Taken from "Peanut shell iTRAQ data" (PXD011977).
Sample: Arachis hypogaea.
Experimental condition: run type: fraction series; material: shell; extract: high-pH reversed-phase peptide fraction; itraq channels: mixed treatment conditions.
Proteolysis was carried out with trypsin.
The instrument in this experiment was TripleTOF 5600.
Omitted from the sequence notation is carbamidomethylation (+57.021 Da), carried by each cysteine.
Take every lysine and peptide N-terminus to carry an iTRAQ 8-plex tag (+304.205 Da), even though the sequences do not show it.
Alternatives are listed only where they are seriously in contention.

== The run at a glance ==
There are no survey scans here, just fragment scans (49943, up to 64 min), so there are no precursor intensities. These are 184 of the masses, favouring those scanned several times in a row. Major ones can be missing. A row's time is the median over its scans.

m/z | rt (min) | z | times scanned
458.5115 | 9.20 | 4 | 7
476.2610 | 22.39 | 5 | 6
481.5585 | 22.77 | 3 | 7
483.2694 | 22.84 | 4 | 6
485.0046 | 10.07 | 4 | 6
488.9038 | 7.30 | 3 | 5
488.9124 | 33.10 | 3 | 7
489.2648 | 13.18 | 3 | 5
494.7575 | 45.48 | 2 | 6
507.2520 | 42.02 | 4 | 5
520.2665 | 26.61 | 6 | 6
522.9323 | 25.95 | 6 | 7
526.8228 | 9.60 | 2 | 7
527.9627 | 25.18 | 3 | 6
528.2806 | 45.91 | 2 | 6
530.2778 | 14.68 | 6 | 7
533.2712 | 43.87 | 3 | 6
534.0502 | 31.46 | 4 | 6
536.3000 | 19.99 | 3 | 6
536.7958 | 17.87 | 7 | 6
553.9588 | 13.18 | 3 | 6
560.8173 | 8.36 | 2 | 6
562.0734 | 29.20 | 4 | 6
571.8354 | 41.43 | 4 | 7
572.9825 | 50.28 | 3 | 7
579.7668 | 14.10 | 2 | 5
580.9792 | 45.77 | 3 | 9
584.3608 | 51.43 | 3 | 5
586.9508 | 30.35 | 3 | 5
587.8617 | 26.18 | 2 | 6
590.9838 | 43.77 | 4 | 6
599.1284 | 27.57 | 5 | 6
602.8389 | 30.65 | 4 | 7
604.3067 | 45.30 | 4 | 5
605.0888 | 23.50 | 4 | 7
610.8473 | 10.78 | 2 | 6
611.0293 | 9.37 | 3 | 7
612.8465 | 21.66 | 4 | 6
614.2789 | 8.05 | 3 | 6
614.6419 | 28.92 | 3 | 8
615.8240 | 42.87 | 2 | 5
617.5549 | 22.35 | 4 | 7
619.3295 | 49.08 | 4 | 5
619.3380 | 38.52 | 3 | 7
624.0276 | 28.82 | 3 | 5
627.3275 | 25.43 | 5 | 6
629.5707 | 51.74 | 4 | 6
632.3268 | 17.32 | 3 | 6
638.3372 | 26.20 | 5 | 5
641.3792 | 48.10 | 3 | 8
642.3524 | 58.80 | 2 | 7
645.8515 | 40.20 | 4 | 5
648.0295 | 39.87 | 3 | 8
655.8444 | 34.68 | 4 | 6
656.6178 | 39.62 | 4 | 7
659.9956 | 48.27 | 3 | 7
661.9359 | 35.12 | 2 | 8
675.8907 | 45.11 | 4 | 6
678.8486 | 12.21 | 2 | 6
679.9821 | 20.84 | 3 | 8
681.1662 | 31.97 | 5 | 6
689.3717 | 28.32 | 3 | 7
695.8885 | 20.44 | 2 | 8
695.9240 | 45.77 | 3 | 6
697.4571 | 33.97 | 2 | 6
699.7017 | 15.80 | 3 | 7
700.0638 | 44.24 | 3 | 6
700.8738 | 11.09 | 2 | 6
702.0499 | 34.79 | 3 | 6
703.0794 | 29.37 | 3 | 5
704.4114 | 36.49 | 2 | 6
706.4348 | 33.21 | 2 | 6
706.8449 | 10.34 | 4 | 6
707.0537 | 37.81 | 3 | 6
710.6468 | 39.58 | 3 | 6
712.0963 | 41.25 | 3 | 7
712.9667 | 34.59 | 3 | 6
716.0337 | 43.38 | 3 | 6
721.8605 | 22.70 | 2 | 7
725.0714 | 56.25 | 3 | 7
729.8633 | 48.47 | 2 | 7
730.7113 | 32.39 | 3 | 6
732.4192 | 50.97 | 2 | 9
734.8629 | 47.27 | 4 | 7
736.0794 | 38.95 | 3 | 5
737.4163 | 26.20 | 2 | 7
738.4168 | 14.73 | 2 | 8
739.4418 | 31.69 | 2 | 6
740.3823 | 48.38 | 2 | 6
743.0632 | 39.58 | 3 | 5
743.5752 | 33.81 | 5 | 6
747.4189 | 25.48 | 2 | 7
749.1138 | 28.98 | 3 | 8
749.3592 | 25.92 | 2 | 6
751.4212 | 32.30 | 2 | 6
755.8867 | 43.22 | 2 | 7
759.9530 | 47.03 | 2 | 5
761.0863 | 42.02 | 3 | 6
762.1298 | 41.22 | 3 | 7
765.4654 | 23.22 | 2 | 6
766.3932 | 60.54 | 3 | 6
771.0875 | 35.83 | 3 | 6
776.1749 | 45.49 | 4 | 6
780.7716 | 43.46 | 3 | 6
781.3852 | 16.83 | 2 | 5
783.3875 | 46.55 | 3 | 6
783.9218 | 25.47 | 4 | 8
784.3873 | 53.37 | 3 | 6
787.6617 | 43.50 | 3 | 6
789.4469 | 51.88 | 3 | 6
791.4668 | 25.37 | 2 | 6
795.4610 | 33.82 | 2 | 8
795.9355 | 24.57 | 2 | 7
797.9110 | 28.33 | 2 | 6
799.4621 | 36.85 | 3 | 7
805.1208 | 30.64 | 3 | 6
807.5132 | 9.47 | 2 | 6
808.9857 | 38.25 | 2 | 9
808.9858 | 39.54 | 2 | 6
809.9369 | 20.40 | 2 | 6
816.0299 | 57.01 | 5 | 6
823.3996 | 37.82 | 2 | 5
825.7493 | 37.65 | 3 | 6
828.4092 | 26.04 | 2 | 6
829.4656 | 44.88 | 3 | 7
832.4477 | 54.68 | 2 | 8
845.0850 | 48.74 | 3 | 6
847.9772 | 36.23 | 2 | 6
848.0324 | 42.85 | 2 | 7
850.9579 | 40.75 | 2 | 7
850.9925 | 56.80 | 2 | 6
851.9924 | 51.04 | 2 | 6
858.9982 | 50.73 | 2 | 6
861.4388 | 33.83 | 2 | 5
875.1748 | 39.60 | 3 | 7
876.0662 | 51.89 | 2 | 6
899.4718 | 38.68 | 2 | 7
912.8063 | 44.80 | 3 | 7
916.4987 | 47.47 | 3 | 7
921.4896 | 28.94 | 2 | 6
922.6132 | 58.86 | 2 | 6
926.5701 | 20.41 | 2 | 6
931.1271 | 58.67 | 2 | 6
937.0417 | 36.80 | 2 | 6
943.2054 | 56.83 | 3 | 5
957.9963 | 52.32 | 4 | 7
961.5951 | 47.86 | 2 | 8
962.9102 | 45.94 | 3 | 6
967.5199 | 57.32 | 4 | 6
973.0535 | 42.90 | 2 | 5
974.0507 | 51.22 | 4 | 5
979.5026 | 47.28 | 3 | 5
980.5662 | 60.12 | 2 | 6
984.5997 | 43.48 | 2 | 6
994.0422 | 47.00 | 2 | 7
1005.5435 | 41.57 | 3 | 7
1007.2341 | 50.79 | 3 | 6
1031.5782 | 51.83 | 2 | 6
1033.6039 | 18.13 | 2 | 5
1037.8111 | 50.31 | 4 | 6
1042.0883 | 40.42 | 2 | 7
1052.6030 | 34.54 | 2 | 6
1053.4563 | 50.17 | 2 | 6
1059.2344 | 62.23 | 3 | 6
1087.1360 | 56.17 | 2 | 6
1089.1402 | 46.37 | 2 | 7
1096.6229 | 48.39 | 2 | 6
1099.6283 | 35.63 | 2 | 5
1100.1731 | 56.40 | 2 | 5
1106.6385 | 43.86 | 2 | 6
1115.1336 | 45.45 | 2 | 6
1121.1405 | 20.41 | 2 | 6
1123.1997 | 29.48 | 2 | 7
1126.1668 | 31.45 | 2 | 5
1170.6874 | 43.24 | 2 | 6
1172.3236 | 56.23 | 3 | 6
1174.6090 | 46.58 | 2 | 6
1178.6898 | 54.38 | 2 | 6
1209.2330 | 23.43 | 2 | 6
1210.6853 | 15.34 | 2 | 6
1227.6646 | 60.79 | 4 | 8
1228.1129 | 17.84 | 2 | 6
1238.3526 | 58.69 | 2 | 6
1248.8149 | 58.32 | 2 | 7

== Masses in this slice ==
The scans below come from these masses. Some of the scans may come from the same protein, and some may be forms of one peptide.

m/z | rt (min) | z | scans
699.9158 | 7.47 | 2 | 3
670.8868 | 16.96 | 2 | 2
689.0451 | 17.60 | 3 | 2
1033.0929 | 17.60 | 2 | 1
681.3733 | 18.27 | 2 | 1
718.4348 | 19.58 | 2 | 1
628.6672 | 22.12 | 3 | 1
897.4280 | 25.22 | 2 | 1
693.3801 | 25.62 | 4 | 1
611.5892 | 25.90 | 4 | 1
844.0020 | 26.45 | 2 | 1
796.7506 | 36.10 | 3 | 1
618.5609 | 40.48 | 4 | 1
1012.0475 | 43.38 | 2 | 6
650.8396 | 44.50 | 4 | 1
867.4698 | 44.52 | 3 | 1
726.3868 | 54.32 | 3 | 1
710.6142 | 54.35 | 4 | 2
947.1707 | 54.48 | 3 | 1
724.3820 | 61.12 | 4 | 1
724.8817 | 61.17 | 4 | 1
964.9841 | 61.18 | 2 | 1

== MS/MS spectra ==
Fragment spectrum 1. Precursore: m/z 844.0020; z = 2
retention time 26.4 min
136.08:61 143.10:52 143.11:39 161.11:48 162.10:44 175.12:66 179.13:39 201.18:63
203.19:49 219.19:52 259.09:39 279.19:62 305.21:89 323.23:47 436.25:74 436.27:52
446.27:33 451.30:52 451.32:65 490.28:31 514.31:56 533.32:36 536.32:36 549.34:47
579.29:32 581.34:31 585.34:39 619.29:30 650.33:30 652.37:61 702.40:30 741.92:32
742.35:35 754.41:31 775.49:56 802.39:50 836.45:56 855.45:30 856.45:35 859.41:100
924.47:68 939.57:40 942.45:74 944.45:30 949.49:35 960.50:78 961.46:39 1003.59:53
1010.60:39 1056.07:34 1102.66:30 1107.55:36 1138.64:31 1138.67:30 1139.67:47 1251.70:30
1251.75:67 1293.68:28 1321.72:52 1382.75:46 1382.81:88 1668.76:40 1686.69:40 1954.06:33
Proposed sequence: MIQAGVVVAPIER [very likely, 90%]
From: Uncharacterized protein (Ahy_B08g094224, A0A444Y8H9)
Annotation: b1 at 436.25, y12 at 1251.75, b7 at 1003.59, b2 at 549.34, y9 at 939.57, y10 at 1010.60, y5 at 585.34, y11 at 1138.67, b8 at 1102.66

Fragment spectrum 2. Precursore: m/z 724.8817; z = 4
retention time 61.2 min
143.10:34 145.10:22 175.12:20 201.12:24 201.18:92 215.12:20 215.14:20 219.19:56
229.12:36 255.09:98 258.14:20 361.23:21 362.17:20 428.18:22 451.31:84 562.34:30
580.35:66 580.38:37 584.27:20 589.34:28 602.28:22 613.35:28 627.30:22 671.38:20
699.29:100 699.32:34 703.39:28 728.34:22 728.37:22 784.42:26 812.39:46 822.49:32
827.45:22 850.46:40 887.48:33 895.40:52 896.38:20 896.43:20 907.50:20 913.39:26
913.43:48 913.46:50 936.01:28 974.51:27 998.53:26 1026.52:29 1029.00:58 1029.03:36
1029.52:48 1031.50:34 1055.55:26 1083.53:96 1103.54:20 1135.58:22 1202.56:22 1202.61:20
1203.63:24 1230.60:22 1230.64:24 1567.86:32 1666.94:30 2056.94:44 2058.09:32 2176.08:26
Proposed sequence: NVAGGFLGQDMN[+0.9840]VSSLIGQLIDVSR picked at isotope +1 [toss-up, 40%]; or NVAGGFLGQDMNVSSLIGQLIDVSR picked at isotope +2 [long shot, 35%]; or NVAGGFLGQ[+0.9840]DMNVSSLIGQLIDVSR picked at isotope +1 [long shot, 10%]; or none of these [long shot, 15%]
The extra dalton could be deamidation or an isotope peak.
From: Auxin transport protein BIG (Ahy_Scaffold8g108391, A0A444WN27), if the peptide is right
Annotation, assuming the first: b6 at 850.46, y8 at 887.48, b5 at 703.39, b19-H2O at 2176.08, y24-NH3(2+) at 1230.60, y1 at 175.12

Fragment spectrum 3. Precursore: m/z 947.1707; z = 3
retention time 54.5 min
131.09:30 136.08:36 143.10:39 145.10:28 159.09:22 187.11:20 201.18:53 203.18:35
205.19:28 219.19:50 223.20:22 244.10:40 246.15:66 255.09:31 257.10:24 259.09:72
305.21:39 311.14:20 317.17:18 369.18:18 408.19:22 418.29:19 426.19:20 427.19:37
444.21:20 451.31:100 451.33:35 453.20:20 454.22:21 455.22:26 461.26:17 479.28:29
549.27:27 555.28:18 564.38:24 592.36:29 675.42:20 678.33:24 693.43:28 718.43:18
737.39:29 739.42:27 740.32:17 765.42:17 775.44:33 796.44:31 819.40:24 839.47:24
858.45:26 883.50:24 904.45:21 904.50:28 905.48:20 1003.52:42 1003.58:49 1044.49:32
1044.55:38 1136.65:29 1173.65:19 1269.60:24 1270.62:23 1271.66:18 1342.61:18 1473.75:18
Proposed sequence: SSIFGSSAEDGLLNIWDYEK [very likely, 90%]
From: Histone-binding protein RBBP4-like N-terminal domain-containing protein (Ahy_A01g001610, A0A445EPA4)
Annotation: y1 at 451.31, y5 at 1044.55, imm. Y at 136.08, b5 at 796.44, b3 at 592.36, b2 at 479.28, b4 at 739.42, y4 at 858.45, y7 at 1271.66, b2-H2O at 461.26

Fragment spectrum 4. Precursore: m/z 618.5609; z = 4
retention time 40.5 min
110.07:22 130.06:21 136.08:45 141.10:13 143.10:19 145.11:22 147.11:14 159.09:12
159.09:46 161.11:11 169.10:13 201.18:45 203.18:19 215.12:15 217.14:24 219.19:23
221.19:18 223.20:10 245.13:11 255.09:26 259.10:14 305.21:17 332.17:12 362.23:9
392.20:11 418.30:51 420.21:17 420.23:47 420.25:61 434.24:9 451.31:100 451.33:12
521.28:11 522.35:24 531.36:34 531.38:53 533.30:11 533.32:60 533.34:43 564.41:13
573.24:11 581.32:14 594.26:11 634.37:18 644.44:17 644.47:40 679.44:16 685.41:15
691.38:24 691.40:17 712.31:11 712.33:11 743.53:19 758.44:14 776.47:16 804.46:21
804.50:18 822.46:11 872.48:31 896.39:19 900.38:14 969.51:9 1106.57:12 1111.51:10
Proposed sequence: DLPAGNFSPFFSDSYAK [near certain, 99%]
From: Auxin transport protein BIG (Ahy_Scaffold8g108391, A0A444WN27)
Annotation: y1 at 451.31, b1 at 420.25, b2 at 533.32, imm. Y at 136.08, b6 at 872.48, y2 at 522.35, tag ion at 305.21, y3 at 685.41, b5 at 758.44, b8 at 1106.57, int(PFF) at 392.20

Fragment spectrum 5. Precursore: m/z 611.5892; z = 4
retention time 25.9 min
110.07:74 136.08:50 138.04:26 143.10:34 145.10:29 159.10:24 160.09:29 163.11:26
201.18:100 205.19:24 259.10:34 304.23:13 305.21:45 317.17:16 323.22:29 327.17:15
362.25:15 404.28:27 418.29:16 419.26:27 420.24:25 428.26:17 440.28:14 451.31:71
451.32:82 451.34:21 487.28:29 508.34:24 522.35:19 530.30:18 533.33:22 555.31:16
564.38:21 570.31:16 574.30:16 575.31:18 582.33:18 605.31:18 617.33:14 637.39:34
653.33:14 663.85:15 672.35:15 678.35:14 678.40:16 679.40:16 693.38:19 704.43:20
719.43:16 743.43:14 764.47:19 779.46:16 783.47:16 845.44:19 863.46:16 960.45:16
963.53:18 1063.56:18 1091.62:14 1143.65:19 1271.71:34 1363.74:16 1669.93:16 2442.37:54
Proposed sequence: ARPSQEVAQLIGDHWK [likely, 80%]; or none of these [long shot, 20%]
From: Glutamate--tRNA ligase, chloroplastic/mitochondrial (Ahy_B09g095484, A0A444XEB9), if the peptide is right
Annotation: y1 at 451.32, imm. H at 110.07, tag ion at 305.21, b9 at 1271.71, b6(2+) at 487.28, b8 at 1143.65, y6(2+) at 530.30, b13 at 1669.93

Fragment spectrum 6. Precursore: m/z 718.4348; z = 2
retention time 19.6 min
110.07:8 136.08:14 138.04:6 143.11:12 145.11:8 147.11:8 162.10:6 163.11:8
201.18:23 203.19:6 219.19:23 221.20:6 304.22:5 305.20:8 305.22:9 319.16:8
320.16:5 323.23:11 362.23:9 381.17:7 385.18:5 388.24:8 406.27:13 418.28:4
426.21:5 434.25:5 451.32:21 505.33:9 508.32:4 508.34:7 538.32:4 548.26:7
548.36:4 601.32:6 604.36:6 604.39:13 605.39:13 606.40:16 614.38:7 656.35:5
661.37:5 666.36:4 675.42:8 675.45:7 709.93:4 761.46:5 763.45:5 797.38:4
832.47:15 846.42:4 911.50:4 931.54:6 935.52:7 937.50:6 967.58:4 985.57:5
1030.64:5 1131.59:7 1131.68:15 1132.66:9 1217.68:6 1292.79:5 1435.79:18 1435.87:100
Proposed sequence: TVVAFYK [near certain, 99%]
From: Uncharacterized protein (Ahy_B08g094224, A0A444Y8H9)
Annotation: y1 at 451.32, imm. Y at 136.08, b3 at 604.39, b1 at 406.27, b2 at 505.33, y2 at 614.38, b4 at 675.45, y5 at 931.54, y3 at 761.46, y6 at 1030.64, b6 at 985.57, precursor-NH3(2+) at 709.93

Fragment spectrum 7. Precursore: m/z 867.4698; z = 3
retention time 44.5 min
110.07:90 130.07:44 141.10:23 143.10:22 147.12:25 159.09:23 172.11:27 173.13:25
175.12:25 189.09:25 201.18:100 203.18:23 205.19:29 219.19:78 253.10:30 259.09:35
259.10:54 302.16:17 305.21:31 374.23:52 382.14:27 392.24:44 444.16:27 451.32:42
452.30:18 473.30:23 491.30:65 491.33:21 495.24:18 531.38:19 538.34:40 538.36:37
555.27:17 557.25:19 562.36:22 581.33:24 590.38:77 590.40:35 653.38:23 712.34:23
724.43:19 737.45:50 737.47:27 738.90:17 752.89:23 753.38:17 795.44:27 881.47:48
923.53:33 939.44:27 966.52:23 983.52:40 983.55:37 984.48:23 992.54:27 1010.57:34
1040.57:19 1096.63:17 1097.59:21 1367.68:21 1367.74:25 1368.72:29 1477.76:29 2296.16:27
Proposed sequence: SVVFWSIEDHITSAADSK [near certain, 99%]
From: Histone-binding protein RBBP4-like N-terminal domain-containing protein (Ahy_A01g001610, A0A445EPA4)
Annotation: imm. H at 110.07, b3 at 590.38, b2 at 491.30, b4 at 737.45, b1 at 392.24, y1 at 451.32, y7 at 983.52, b6 at 1010.57, b5 at 923.53, tag ion at 305.21, y11 at 1477.76, b6-H2O at 992.54, y5 at 795.44, imm. W at 159.09, b10(2+) at 752.89, b2-H2O at 473.30, y3 at 653.38, y8 at 1096.63

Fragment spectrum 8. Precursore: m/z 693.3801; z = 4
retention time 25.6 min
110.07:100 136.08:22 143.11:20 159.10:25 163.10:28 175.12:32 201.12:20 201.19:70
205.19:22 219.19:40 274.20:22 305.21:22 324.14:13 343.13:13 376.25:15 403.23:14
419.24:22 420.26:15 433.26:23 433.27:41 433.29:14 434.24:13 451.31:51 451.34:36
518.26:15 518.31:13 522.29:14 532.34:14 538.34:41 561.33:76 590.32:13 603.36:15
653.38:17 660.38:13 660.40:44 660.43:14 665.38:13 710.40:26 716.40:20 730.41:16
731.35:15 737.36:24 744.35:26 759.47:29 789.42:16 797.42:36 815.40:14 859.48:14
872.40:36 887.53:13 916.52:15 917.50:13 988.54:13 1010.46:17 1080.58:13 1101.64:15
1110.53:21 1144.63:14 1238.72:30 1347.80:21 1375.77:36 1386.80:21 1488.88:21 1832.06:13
Proposed sequence: QQVVAGTLHHITLEAASGDSK [near certain, 99%]
From: Cysteine proteinase inhibitor (Ahy_B04g068965, A0A444ZB82)
Annotation: imm. H at 110.07, b2 at 561.33, y1 at 451.31, b3 at 660.40, b1 at 433.27, y2 at 538.34, b10 at 1375.77, y5 at 797.42, b9 at 1238.72, b4 at 759.47, y4 at 710.40, tag ion at 305.21, b11 at 1488.88, y3 at 653.38, b8 at 1101.64, b14(2+) at 916.52, b6 at 887.53, b14 at 1832.06

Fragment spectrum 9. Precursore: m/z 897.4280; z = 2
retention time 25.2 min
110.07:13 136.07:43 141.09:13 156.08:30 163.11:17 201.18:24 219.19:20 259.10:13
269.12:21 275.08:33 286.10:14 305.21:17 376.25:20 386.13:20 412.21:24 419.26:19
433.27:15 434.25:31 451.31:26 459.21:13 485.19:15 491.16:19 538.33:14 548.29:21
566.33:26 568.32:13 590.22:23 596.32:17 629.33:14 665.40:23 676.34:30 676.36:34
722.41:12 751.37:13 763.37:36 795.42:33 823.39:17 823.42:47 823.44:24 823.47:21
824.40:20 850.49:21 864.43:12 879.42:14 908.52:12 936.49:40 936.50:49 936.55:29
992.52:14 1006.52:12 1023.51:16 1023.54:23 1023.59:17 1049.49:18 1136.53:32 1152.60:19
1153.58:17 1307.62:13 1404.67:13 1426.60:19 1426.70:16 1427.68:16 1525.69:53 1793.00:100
Proposed sequence: ENQFLSECNVYS [near certain, 99%]
From: Hexosyltransferase (Ahy_B04g071691, A0A444ZLA7)
Annotation: b5 at 936.50, b4 at 823.42, imm. Y at 136.07, b3 at 676.36, a4 at 795.42, b1 at 434.25, b6 at 1023.54, b2 at 548.29, b7 at 1152.60, tag ion at 305.21, b6-NH3 at 1006.52

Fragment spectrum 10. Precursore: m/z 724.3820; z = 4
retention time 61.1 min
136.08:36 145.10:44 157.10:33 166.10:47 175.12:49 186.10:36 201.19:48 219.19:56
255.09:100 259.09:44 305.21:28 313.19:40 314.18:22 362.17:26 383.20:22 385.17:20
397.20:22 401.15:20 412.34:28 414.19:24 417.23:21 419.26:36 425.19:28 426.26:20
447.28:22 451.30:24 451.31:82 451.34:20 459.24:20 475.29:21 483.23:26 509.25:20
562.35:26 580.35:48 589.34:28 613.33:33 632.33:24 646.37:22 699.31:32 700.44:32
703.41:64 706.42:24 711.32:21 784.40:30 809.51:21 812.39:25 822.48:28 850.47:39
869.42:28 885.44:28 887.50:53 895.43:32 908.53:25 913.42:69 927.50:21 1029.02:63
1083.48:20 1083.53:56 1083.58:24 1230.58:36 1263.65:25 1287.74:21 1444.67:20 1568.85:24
Proposed sequence: NVAGGFLGQDMNVSSLIGQLIDVSR [very likely, 90%]
From: Auxin transport protein BIG (Ahy_Scaffold8g108391, A0A444WN27)
Annotation: b5 at 703.41, y8 at 887.50, y1 at 175.12, b6 at 850.47, b1 at 419.26, tag ion at 305.21, a6 at 822.48, b10 at 1263.65, b4 at 646.37, y12 at 1287.74

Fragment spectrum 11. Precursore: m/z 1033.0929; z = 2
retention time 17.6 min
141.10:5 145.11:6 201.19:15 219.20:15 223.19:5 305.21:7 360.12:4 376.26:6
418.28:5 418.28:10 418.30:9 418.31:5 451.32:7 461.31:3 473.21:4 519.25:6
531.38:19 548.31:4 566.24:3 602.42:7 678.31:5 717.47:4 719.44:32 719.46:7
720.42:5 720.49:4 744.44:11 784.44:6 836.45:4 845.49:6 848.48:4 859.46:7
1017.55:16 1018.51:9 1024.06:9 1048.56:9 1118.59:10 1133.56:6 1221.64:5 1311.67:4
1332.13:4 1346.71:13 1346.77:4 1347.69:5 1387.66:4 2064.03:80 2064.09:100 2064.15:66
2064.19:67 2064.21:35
Proposed sequence: LLANEGDTVEPGNK [near certain, 99%]
From: dihydrolipoyllysine-residue succinyltransferase (Ahy_A07g031272, A0A445C3D4)
Annotation: y4 at 719.44, b2 at 531.38, b7 at 1017.55, b10 at 1346.71, b8 at 1118.59, b1 at 418.30, precursor-H2O(2+) at 1024.06, b3 at 602.42, tag ion at 305.21, y1 at 451.32, b5 at 845.49, y5 at 848.48

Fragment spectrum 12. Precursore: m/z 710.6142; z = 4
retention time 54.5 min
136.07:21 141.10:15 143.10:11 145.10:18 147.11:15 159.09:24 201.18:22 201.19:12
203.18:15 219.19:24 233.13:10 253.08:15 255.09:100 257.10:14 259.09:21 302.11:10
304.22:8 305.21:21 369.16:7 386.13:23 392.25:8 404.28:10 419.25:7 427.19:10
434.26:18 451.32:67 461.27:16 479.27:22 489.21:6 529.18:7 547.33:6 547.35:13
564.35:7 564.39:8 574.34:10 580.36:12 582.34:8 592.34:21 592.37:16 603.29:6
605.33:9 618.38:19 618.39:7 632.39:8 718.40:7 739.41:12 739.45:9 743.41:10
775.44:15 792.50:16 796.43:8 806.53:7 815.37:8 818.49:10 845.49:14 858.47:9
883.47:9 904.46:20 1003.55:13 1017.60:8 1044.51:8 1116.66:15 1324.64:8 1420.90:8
Same neutral mass as scan 3, in a different charge state and at about the same time. Recurring here: scan 3's b2, b3, b4, b5 and y1.
Proposed sequence: SSIFGSSAEDGLLNIWDYEK [very likely, 90%]
From: Histone-binding protein RBBP4-like N-terminal domain-containing protein (Ahy_A01g001610, A0A445EPA4)
Annotation: y1 at 451.32, imm. W at 159.09, b2 at 479.27, imm. Y at 136.07, tag ion at 305.21, b2-H2O at 461.27, b3 at 592.37, y2 at 580.36, b4 at 739.41, y3 at 743.41, b3-H2O at 574.34, b6 at 883.47, b1 at 392.25, y5 at 1044.51, b5 at 796.43, b11-H2O at 1324.64, a3 at 564.35

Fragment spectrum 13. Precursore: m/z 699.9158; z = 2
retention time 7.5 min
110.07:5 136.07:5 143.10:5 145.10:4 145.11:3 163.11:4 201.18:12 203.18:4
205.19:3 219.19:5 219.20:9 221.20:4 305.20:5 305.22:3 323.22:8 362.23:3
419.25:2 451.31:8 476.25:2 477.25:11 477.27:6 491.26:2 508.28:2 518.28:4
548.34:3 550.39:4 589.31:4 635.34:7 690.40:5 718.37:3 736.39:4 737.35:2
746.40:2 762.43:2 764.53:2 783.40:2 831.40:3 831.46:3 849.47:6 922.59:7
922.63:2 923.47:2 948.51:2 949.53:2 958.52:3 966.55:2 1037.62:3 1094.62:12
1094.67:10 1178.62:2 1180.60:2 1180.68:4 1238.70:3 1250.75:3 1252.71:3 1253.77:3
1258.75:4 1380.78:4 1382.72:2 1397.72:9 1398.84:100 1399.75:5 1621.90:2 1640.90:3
Proposed sequence: GDASTIVK [very likely, 90%]
From: Superoxide dismutase (Ahy_B10g104164, A0A444X4W6)
Annotation: y6 at 922.59, b4 at 635.34, b2 at 477.27, b6 at 849.47, y2 at 550.39, b5 at 736.39, b1 at 362.23, b6-H2O at 831.46, b5-H2O at 718.37, y7 at 1037.62, y4 at 764.53

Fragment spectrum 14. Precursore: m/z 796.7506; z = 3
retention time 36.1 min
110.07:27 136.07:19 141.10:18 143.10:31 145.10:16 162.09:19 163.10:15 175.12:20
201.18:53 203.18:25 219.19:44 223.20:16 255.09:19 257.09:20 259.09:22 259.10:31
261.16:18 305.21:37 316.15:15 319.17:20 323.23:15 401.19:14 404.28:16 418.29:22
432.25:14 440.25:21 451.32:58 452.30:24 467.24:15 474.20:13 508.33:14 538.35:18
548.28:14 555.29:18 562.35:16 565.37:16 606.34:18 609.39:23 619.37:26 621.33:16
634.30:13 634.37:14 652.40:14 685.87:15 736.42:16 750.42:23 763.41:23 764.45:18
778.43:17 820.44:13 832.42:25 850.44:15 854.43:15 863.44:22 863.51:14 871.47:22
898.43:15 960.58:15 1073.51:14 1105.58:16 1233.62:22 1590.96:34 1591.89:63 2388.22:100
Proposed sequence: GSLGWAIDEHFGSFEK [very likely, 90%]
From: Superoxide dismutase (Ahy_B10g104164, A0A444X4W6)
Annotation: precursor at 2388.22, y1 at 451.32, tag ion at 305.21, imm. H at 110.07, b4 at 619.37, b9 at 1233.62, y5 at 871.47, b3 at 562.35, b10(2+) at 685.87, y8-NH3(2+) at 634.30

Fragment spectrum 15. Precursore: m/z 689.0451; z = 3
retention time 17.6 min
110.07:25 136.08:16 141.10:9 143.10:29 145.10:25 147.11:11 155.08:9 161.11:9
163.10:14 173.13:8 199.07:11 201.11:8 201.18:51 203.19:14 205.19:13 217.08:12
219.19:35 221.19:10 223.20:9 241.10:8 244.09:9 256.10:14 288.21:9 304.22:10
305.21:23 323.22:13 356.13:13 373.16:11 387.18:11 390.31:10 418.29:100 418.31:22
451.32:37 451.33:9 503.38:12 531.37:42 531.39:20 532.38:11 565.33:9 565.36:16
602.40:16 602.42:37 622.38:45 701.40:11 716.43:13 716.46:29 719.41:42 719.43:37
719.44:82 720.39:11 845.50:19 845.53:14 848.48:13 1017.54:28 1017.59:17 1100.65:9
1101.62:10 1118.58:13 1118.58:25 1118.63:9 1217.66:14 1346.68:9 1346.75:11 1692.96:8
The same neutral mass as scan 11, in a different charge state and at about the same time. Shared peaks include scan 11's b2, b3, b5, b7, b8, y1, y4 and y5.
Proposed sequence: LLANEGDTVEPGNK [near certain, 99%]
From: dihydrolipoyllysine-residue succinyltransferase (Ahy_A07g031272, A0A445C3D4)
Annotation: b1 at 418.29, y3 at 622.38, b2 at 531.37, y1 at 451.32, y4 at 719.43, b3 at 602.42, b4 at 716.46, b7 at 1017.54, b8 at 1118.58, tag ion at 305.21, b5 at 845.50, y2 at 565.36, b9 at 1217.66, y5 at 848.48, a2 at 503.38, a1 at 390.31, b10 at 1346.68

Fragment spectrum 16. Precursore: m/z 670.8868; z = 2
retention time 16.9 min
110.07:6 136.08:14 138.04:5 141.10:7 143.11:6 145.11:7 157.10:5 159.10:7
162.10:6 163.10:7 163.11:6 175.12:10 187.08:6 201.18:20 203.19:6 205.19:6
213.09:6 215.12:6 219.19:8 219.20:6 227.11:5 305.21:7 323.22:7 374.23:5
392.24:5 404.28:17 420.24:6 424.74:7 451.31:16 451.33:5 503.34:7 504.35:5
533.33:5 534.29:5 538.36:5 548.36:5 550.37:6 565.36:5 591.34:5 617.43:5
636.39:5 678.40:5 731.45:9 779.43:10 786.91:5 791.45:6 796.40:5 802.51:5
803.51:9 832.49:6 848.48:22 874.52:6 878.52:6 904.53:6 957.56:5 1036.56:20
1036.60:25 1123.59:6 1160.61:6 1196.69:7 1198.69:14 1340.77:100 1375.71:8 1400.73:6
Proposed sequence: SAVTQLYVR [very likely, 90%]
From: MPN domain-containing protein (Ahy_B07g088843, A0A444YFN7)
Annotation: y1 at 175.12, y6 at 779.43, tag ion at 305.21, b6 at 904.53, y7 at 878.52, b5 at 791.45, b1 at 392.24, y5 at 678.40

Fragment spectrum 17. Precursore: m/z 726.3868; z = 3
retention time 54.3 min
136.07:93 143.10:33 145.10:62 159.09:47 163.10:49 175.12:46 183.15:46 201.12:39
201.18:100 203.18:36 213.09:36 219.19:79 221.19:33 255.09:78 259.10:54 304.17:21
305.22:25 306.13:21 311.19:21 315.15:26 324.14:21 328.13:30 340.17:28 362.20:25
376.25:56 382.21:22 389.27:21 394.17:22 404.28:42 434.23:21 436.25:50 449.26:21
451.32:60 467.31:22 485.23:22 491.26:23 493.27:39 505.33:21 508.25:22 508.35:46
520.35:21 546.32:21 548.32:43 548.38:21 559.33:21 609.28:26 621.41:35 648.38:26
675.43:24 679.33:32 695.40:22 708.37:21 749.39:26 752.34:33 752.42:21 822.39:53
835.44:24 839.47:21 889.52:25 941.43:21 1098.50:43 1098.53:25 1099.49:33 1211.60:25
Proposed sequence: MGVDDFELLTMIGK [very likely, 90%]
From: non-specific serine/threonine protein kinase (Ahy_B02g058682, A0A445AF43)
Annotation: y1 at 451.32, b5 at 822.39, b1 at 436.25, y2 at 508.35, b7 at 1098.50, b2 at 493.27, b8 at 1211.60

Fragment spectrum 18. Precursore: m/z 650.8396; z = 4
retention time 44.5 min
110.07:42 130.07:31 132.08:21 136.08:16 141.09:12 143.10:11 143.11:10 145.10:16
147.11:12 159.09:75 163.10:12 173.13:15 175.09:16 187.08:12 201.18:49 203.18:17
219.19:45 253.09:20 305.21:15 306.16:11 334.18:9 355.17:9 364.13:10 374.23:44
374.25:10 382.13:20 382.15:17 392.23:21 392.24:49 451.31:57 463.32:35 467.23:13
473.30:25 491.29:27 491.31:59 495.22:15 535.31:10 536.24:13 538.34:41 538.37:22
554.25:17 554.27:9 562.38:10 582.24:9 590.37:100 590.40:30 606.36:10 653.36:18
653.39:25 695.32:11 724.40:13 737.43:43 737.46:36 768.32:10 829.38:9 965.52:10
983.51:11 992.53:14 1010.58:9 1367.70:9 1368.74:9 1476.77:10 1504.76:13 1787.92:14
The same neutral mass as scan 7, in a different charge state and at about the same time. Shared peaks include scan 7's b1, b2, b3, b4, b6, y1, y3 and y7.
Proposed sequence: SVVFWSIEDHITSAADSK [near certain, 99%]
From: Histone-binding protein RBBP4-like N-terminal domain-containing protein (Ahy_A01g001610, A0A445EPA4)
Annotation: b3 at 590.37, imm. W at 159.09, b2 at 491.31, y1 at 451.31, b1 at 392.24, imm. H at 110.07, y2 at 538.34, b4 at 737.46, a2 at 463.32, y3 at 653.39, b2-H2O at 473.30, int(EDH) at 382.13, tag ion at 305.21, b6-H2O at 992.53, b13-H2O at 1787.92, y4 at 724.40, b10 at 1504.76, y7 at 983.51, y7-H2O at 965.52, a3 at 562.38, a10 at 1476.77, b9 at 1367.70, b6 at 1010.58

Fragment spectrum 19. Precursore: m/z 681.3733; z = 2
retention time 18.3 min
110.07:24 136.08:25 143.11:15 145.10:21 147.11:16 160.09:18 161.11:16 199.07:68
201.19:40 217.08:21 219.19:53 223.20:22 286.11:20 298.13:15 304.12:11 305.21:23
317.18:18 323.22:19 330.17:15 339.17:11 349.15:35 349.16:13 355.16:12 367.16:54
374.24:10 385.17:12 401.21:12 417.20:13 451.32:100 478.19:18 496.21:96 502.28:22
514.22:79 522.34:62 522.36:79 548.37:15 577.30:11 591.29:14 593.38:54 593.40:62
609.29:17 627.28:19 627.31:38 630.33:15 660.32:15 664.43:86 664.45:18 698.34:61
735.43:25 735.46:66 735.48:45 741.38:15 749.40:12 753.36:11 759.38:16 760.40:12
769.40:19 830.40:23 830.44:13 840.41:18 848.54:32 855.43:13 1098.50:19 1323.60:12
Proposed sequence: EGYDAAK [long shot, 20%]; or FSDDAAK [long shot, 10%]; or none of these [likely, 70%]
More than one sequence is compatible with the scan.
Annotation, assuming the first: y1 at 451.32, y2 at 522.36, y3 at 593.40, imm. Y at 136.08, b5 at 840.41

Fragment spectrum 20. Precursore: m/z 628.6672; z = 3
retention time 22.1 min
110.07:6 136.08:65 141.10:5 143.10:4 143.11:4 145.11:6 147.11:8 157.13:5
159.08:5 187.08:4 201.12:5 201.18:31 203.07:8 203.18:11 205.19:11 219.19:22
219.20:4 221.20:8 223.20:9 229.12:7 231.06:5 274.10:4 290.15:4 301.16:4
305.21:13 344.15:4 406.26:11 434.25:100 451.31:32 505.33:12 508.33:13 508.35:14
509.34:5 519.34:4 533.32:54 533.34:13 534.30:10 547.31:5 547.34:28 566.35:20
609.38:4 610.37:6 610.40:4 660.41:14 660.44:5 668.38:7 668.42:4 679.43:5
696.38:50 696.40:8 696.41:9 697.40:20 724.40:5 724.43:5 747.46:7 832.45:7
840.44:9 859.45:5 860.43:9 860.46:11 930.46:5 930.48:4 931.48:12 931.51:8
Proposed sequence: not identified

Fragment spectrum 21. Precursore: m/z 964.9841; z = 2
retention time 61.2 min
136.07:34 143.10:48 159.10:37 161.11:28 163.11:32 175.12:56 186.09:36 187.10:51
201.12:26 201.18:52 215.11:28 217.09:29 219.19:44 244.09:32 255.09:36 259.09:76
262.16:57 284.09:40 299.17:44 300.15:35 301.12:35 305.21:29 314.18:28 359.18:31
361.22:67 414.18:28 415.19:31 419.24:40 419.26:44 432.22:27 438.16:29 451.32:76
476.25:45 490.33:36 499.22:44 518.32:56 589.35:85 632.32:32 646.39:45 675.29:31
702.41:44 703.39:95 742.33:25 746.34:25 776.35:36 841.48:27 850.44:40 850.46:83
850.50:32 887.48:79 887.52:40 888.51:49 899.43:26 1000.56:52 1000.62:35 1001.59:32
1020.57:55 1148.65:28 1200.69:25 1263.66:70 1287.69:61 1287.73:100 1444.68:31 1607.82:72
Against scan 10, this peptide measures about 965.55 Da lighter. Recurring here: scan 10's b1, b5, b6 and b10.
Proposed sequence: NVAGGFLGQDM[+15.9949]NVSSL [near certain, 99%]
From: Auxin transport protein BIG (Ahy_Scaffold8g108391, A0A444WN27)
Annotation: b5 at 703.39, b3 at 589.35, b6 at 850.46, b10 at 1263.66, b2 at 518.32, b8 at 1020.57, b4 at 646.39, int(LGQ) at 299.17, b1 at 419.26, int(AGG) at 186.09, a2 at 490.33, tag ion at 305.21, b9 at 1148.65

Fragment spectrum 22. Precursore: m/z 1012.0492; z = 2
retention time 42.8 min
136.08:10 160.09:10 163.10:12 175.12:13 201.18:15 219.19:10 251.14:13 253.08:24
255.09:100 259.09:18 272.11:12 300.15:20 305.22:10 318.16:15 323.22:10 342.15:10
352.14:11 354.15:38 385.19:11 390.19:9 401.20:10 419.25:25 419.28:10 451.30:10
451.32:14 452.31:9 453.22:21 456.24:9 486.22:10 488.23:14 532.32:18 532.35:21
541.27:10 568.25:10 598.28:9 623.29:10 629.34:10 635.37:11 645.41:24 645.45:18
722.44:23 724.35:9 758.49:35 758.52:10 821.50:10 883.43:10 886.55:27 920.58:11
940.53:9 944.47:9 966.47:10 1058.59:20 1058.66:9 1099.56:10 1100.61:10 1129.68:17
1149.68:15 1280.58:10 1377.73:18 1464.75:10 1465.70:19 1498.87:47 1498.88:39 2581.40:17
Proposed sequence: not identified

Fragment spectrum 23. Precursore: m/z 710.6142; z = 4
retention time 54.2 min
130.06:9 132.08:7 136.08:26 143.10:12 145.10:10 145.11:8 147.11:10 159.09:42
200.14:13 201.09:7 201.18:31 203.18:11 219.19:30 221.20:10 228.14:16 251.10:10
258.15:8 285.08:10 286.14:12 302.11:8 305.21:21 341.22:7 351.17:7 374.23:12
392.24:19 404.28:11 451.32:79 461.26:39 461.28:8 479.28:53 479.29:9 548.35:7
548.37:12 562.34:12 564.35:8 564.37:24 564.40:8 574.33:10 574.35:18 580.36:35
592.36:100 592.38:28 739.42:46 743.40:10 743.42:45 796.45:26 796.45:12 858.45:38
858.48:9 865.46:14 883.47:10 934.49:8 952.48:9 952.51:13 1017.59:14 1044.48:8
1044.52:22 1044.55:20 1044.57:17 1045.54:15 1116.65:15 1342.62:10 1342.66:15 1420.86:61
Same precursor as scan 12 and at about the same time. Shared peaks include that scan's b3, b4, b5, b6, y1, y2, y3 and y5.
Proposed sequence: SSIFGSSAEDGLLNIWDYEK [near certain, 99%]
From: Histone-binding protein RBBP4-like N-terminal domain-containing protein (Ahy_A01g001610, A0A445EPA4)
Annotation: b3 at 592.36, y1 at 451.32, b2 at 479.28, b4 at 739.42, y3 at 743.42, imm. W at 159.09, b2-H2O at 461.26, y4 at 858.45, y2 at 580.36, imm. Y at 136.08, a3 at 564.37, y5 at 1044.52, tag ion at 305.21, b1 at 392.24, b3-H2O at 574.35, b11 at 1342.66, b6-H2O at 865.46, b7-H2O at 952.51, b5 at 796.45, int(DGL) at 286.14, y2-H2O at 562.34, b6 at 883.47, int(WD) at 302.11, int(LLN) at 341.22

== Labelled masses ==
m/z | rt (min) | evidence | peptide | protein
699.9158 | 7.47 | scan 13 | GDASTIVK | Superoxide dismutase (A0A444X4W6)
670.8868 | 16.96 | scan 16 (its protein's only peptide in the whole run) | SAVTQLYVR | MPN domain-containing protein (A0A444YFN7) (rests on one peptide)
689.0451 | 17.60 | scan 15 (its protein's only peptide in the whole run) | LLANEGDTVEPGNK | dihydrolipoyllysine-residue succinyltransferase (A0A445C3D4) (rests on one peptide)
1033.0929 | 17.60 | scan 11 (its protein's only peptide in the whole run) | LLANEGDTVEPGNK | dihydrolipoyllysine-residue succinyltransferase (A0A445C3D4) (rests on one peptide)
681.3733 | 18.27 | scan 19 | EGYDAAK (only a guess) | -
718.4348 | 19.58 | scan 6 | TVVAFYK | Uncharacterized protein (A0A444Y8H9)
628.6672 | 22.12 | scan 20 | unknown | -
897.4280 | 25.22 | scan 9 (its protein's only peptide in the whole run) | ENQFLSECNVYS | Hexosyltransferase (A0A444ZLA7) (rests on one peptide)
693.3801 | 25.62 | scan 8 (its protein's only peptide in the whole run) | QQVVAGTLHHITLEAASGDSK | Cysteine proteinase inhibitor (A0A444ZB82) (rests on one peptide)
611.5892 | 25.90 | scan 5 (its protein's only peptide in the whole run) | ARPSQEVAQLIGDHWK (uncertain) | Glutamate--tRNA ligase, chloroplastic/mitochondrial (A0A444XEB9), if the peptide is right (rests on one peptide)
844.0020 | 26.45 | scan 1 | MIQAGVVVAPIER | Uncharacterized protein (A0A444Y8H9)
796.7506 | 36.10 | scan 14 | GSLGWAIDEHFGSFEK | Superoxide dismutase (A0A444X4W6)
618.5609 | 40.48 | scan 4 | DLPAGNFSPFFSDSYAK | Auxin transport protein BIG (A0A444WN27)
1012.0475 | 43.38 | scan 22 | unknown | -
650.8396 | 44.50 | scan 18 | SVVFWSIEDHITSAADSK | Histone-binding protein RBBP4-like N-terminal domain-containing protein (A0A445EPA4)
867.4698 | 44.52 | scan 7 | SVVFWSIEDHITSAADSK | Histone-binding protein RBBP4-like N-terminal domain-containing protein (A0A445EPA4)
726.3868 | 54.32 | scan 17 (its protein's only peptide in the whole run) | MGVDDFELLTMIGK | non-specific serine/threonine protein kinase (A0A445AF43) (rests on one peptide)
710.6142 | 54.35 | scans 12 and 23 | SSIFGSSAEDGLLNIWDYEK | Histone-binding protein RBBP4-like N-terminal domain-containing protein (A0A445EPA4)
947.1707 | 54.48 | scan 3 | SSIFGSSAEDGLLNIWDYEK | Histone-binding protein RBBP4-like N-terminal domain-containing protein (A0A445EPA4)
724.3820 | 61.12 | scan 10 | NVAGGFLGQDMNVSSLIGQLIDVSR | Auxin transport protein BIG (A0A444WN27)
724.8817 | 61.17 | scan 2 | NVAGGFLGQDMN[+0.9840]VSSLIGQLIDVSR picked at isotope +1 (only a guess) | Auxin transport protein BIG (A0A444WN27), if the peptide is right
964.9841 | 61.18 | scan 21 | NVAGGFLGQDM[+15.9949]NVSSL | Auxin transport protein BIG (A0A444WN27)

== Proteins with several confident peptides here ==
- Scans 1 and 6: 2 peptides of Uncharacterized protein (Ahy_B08g094224, A0A444Y8H9). These scans cover residues 48-60 and 400-406 of its 1308 residues.
- Scans 3, 7, 12, 18 and 23: 2 peptides of Histone-binding protein RBBP4-like N-terminal domain-containing protein (Ahy_A01g001610, A0A445EPA4). These scans cover residues 278-295 and 437-456 of its 594 residues.
- Scans 4, 10 and 21: 3 peptides of Auxin transport protein BIG (Ahy_Scaffold8g108391, A0A444WN27). These scans cover residues 825-849 and 2925-2941 of its 5115 residues. Scan 2 may belong here too.
- Scans 13 and 14: 2 peptides of Superoxide dismutase (Ahy_B10g104164, A0A444X4W6). These scans cover residues 87-94 and 129-144 of its 251 residues.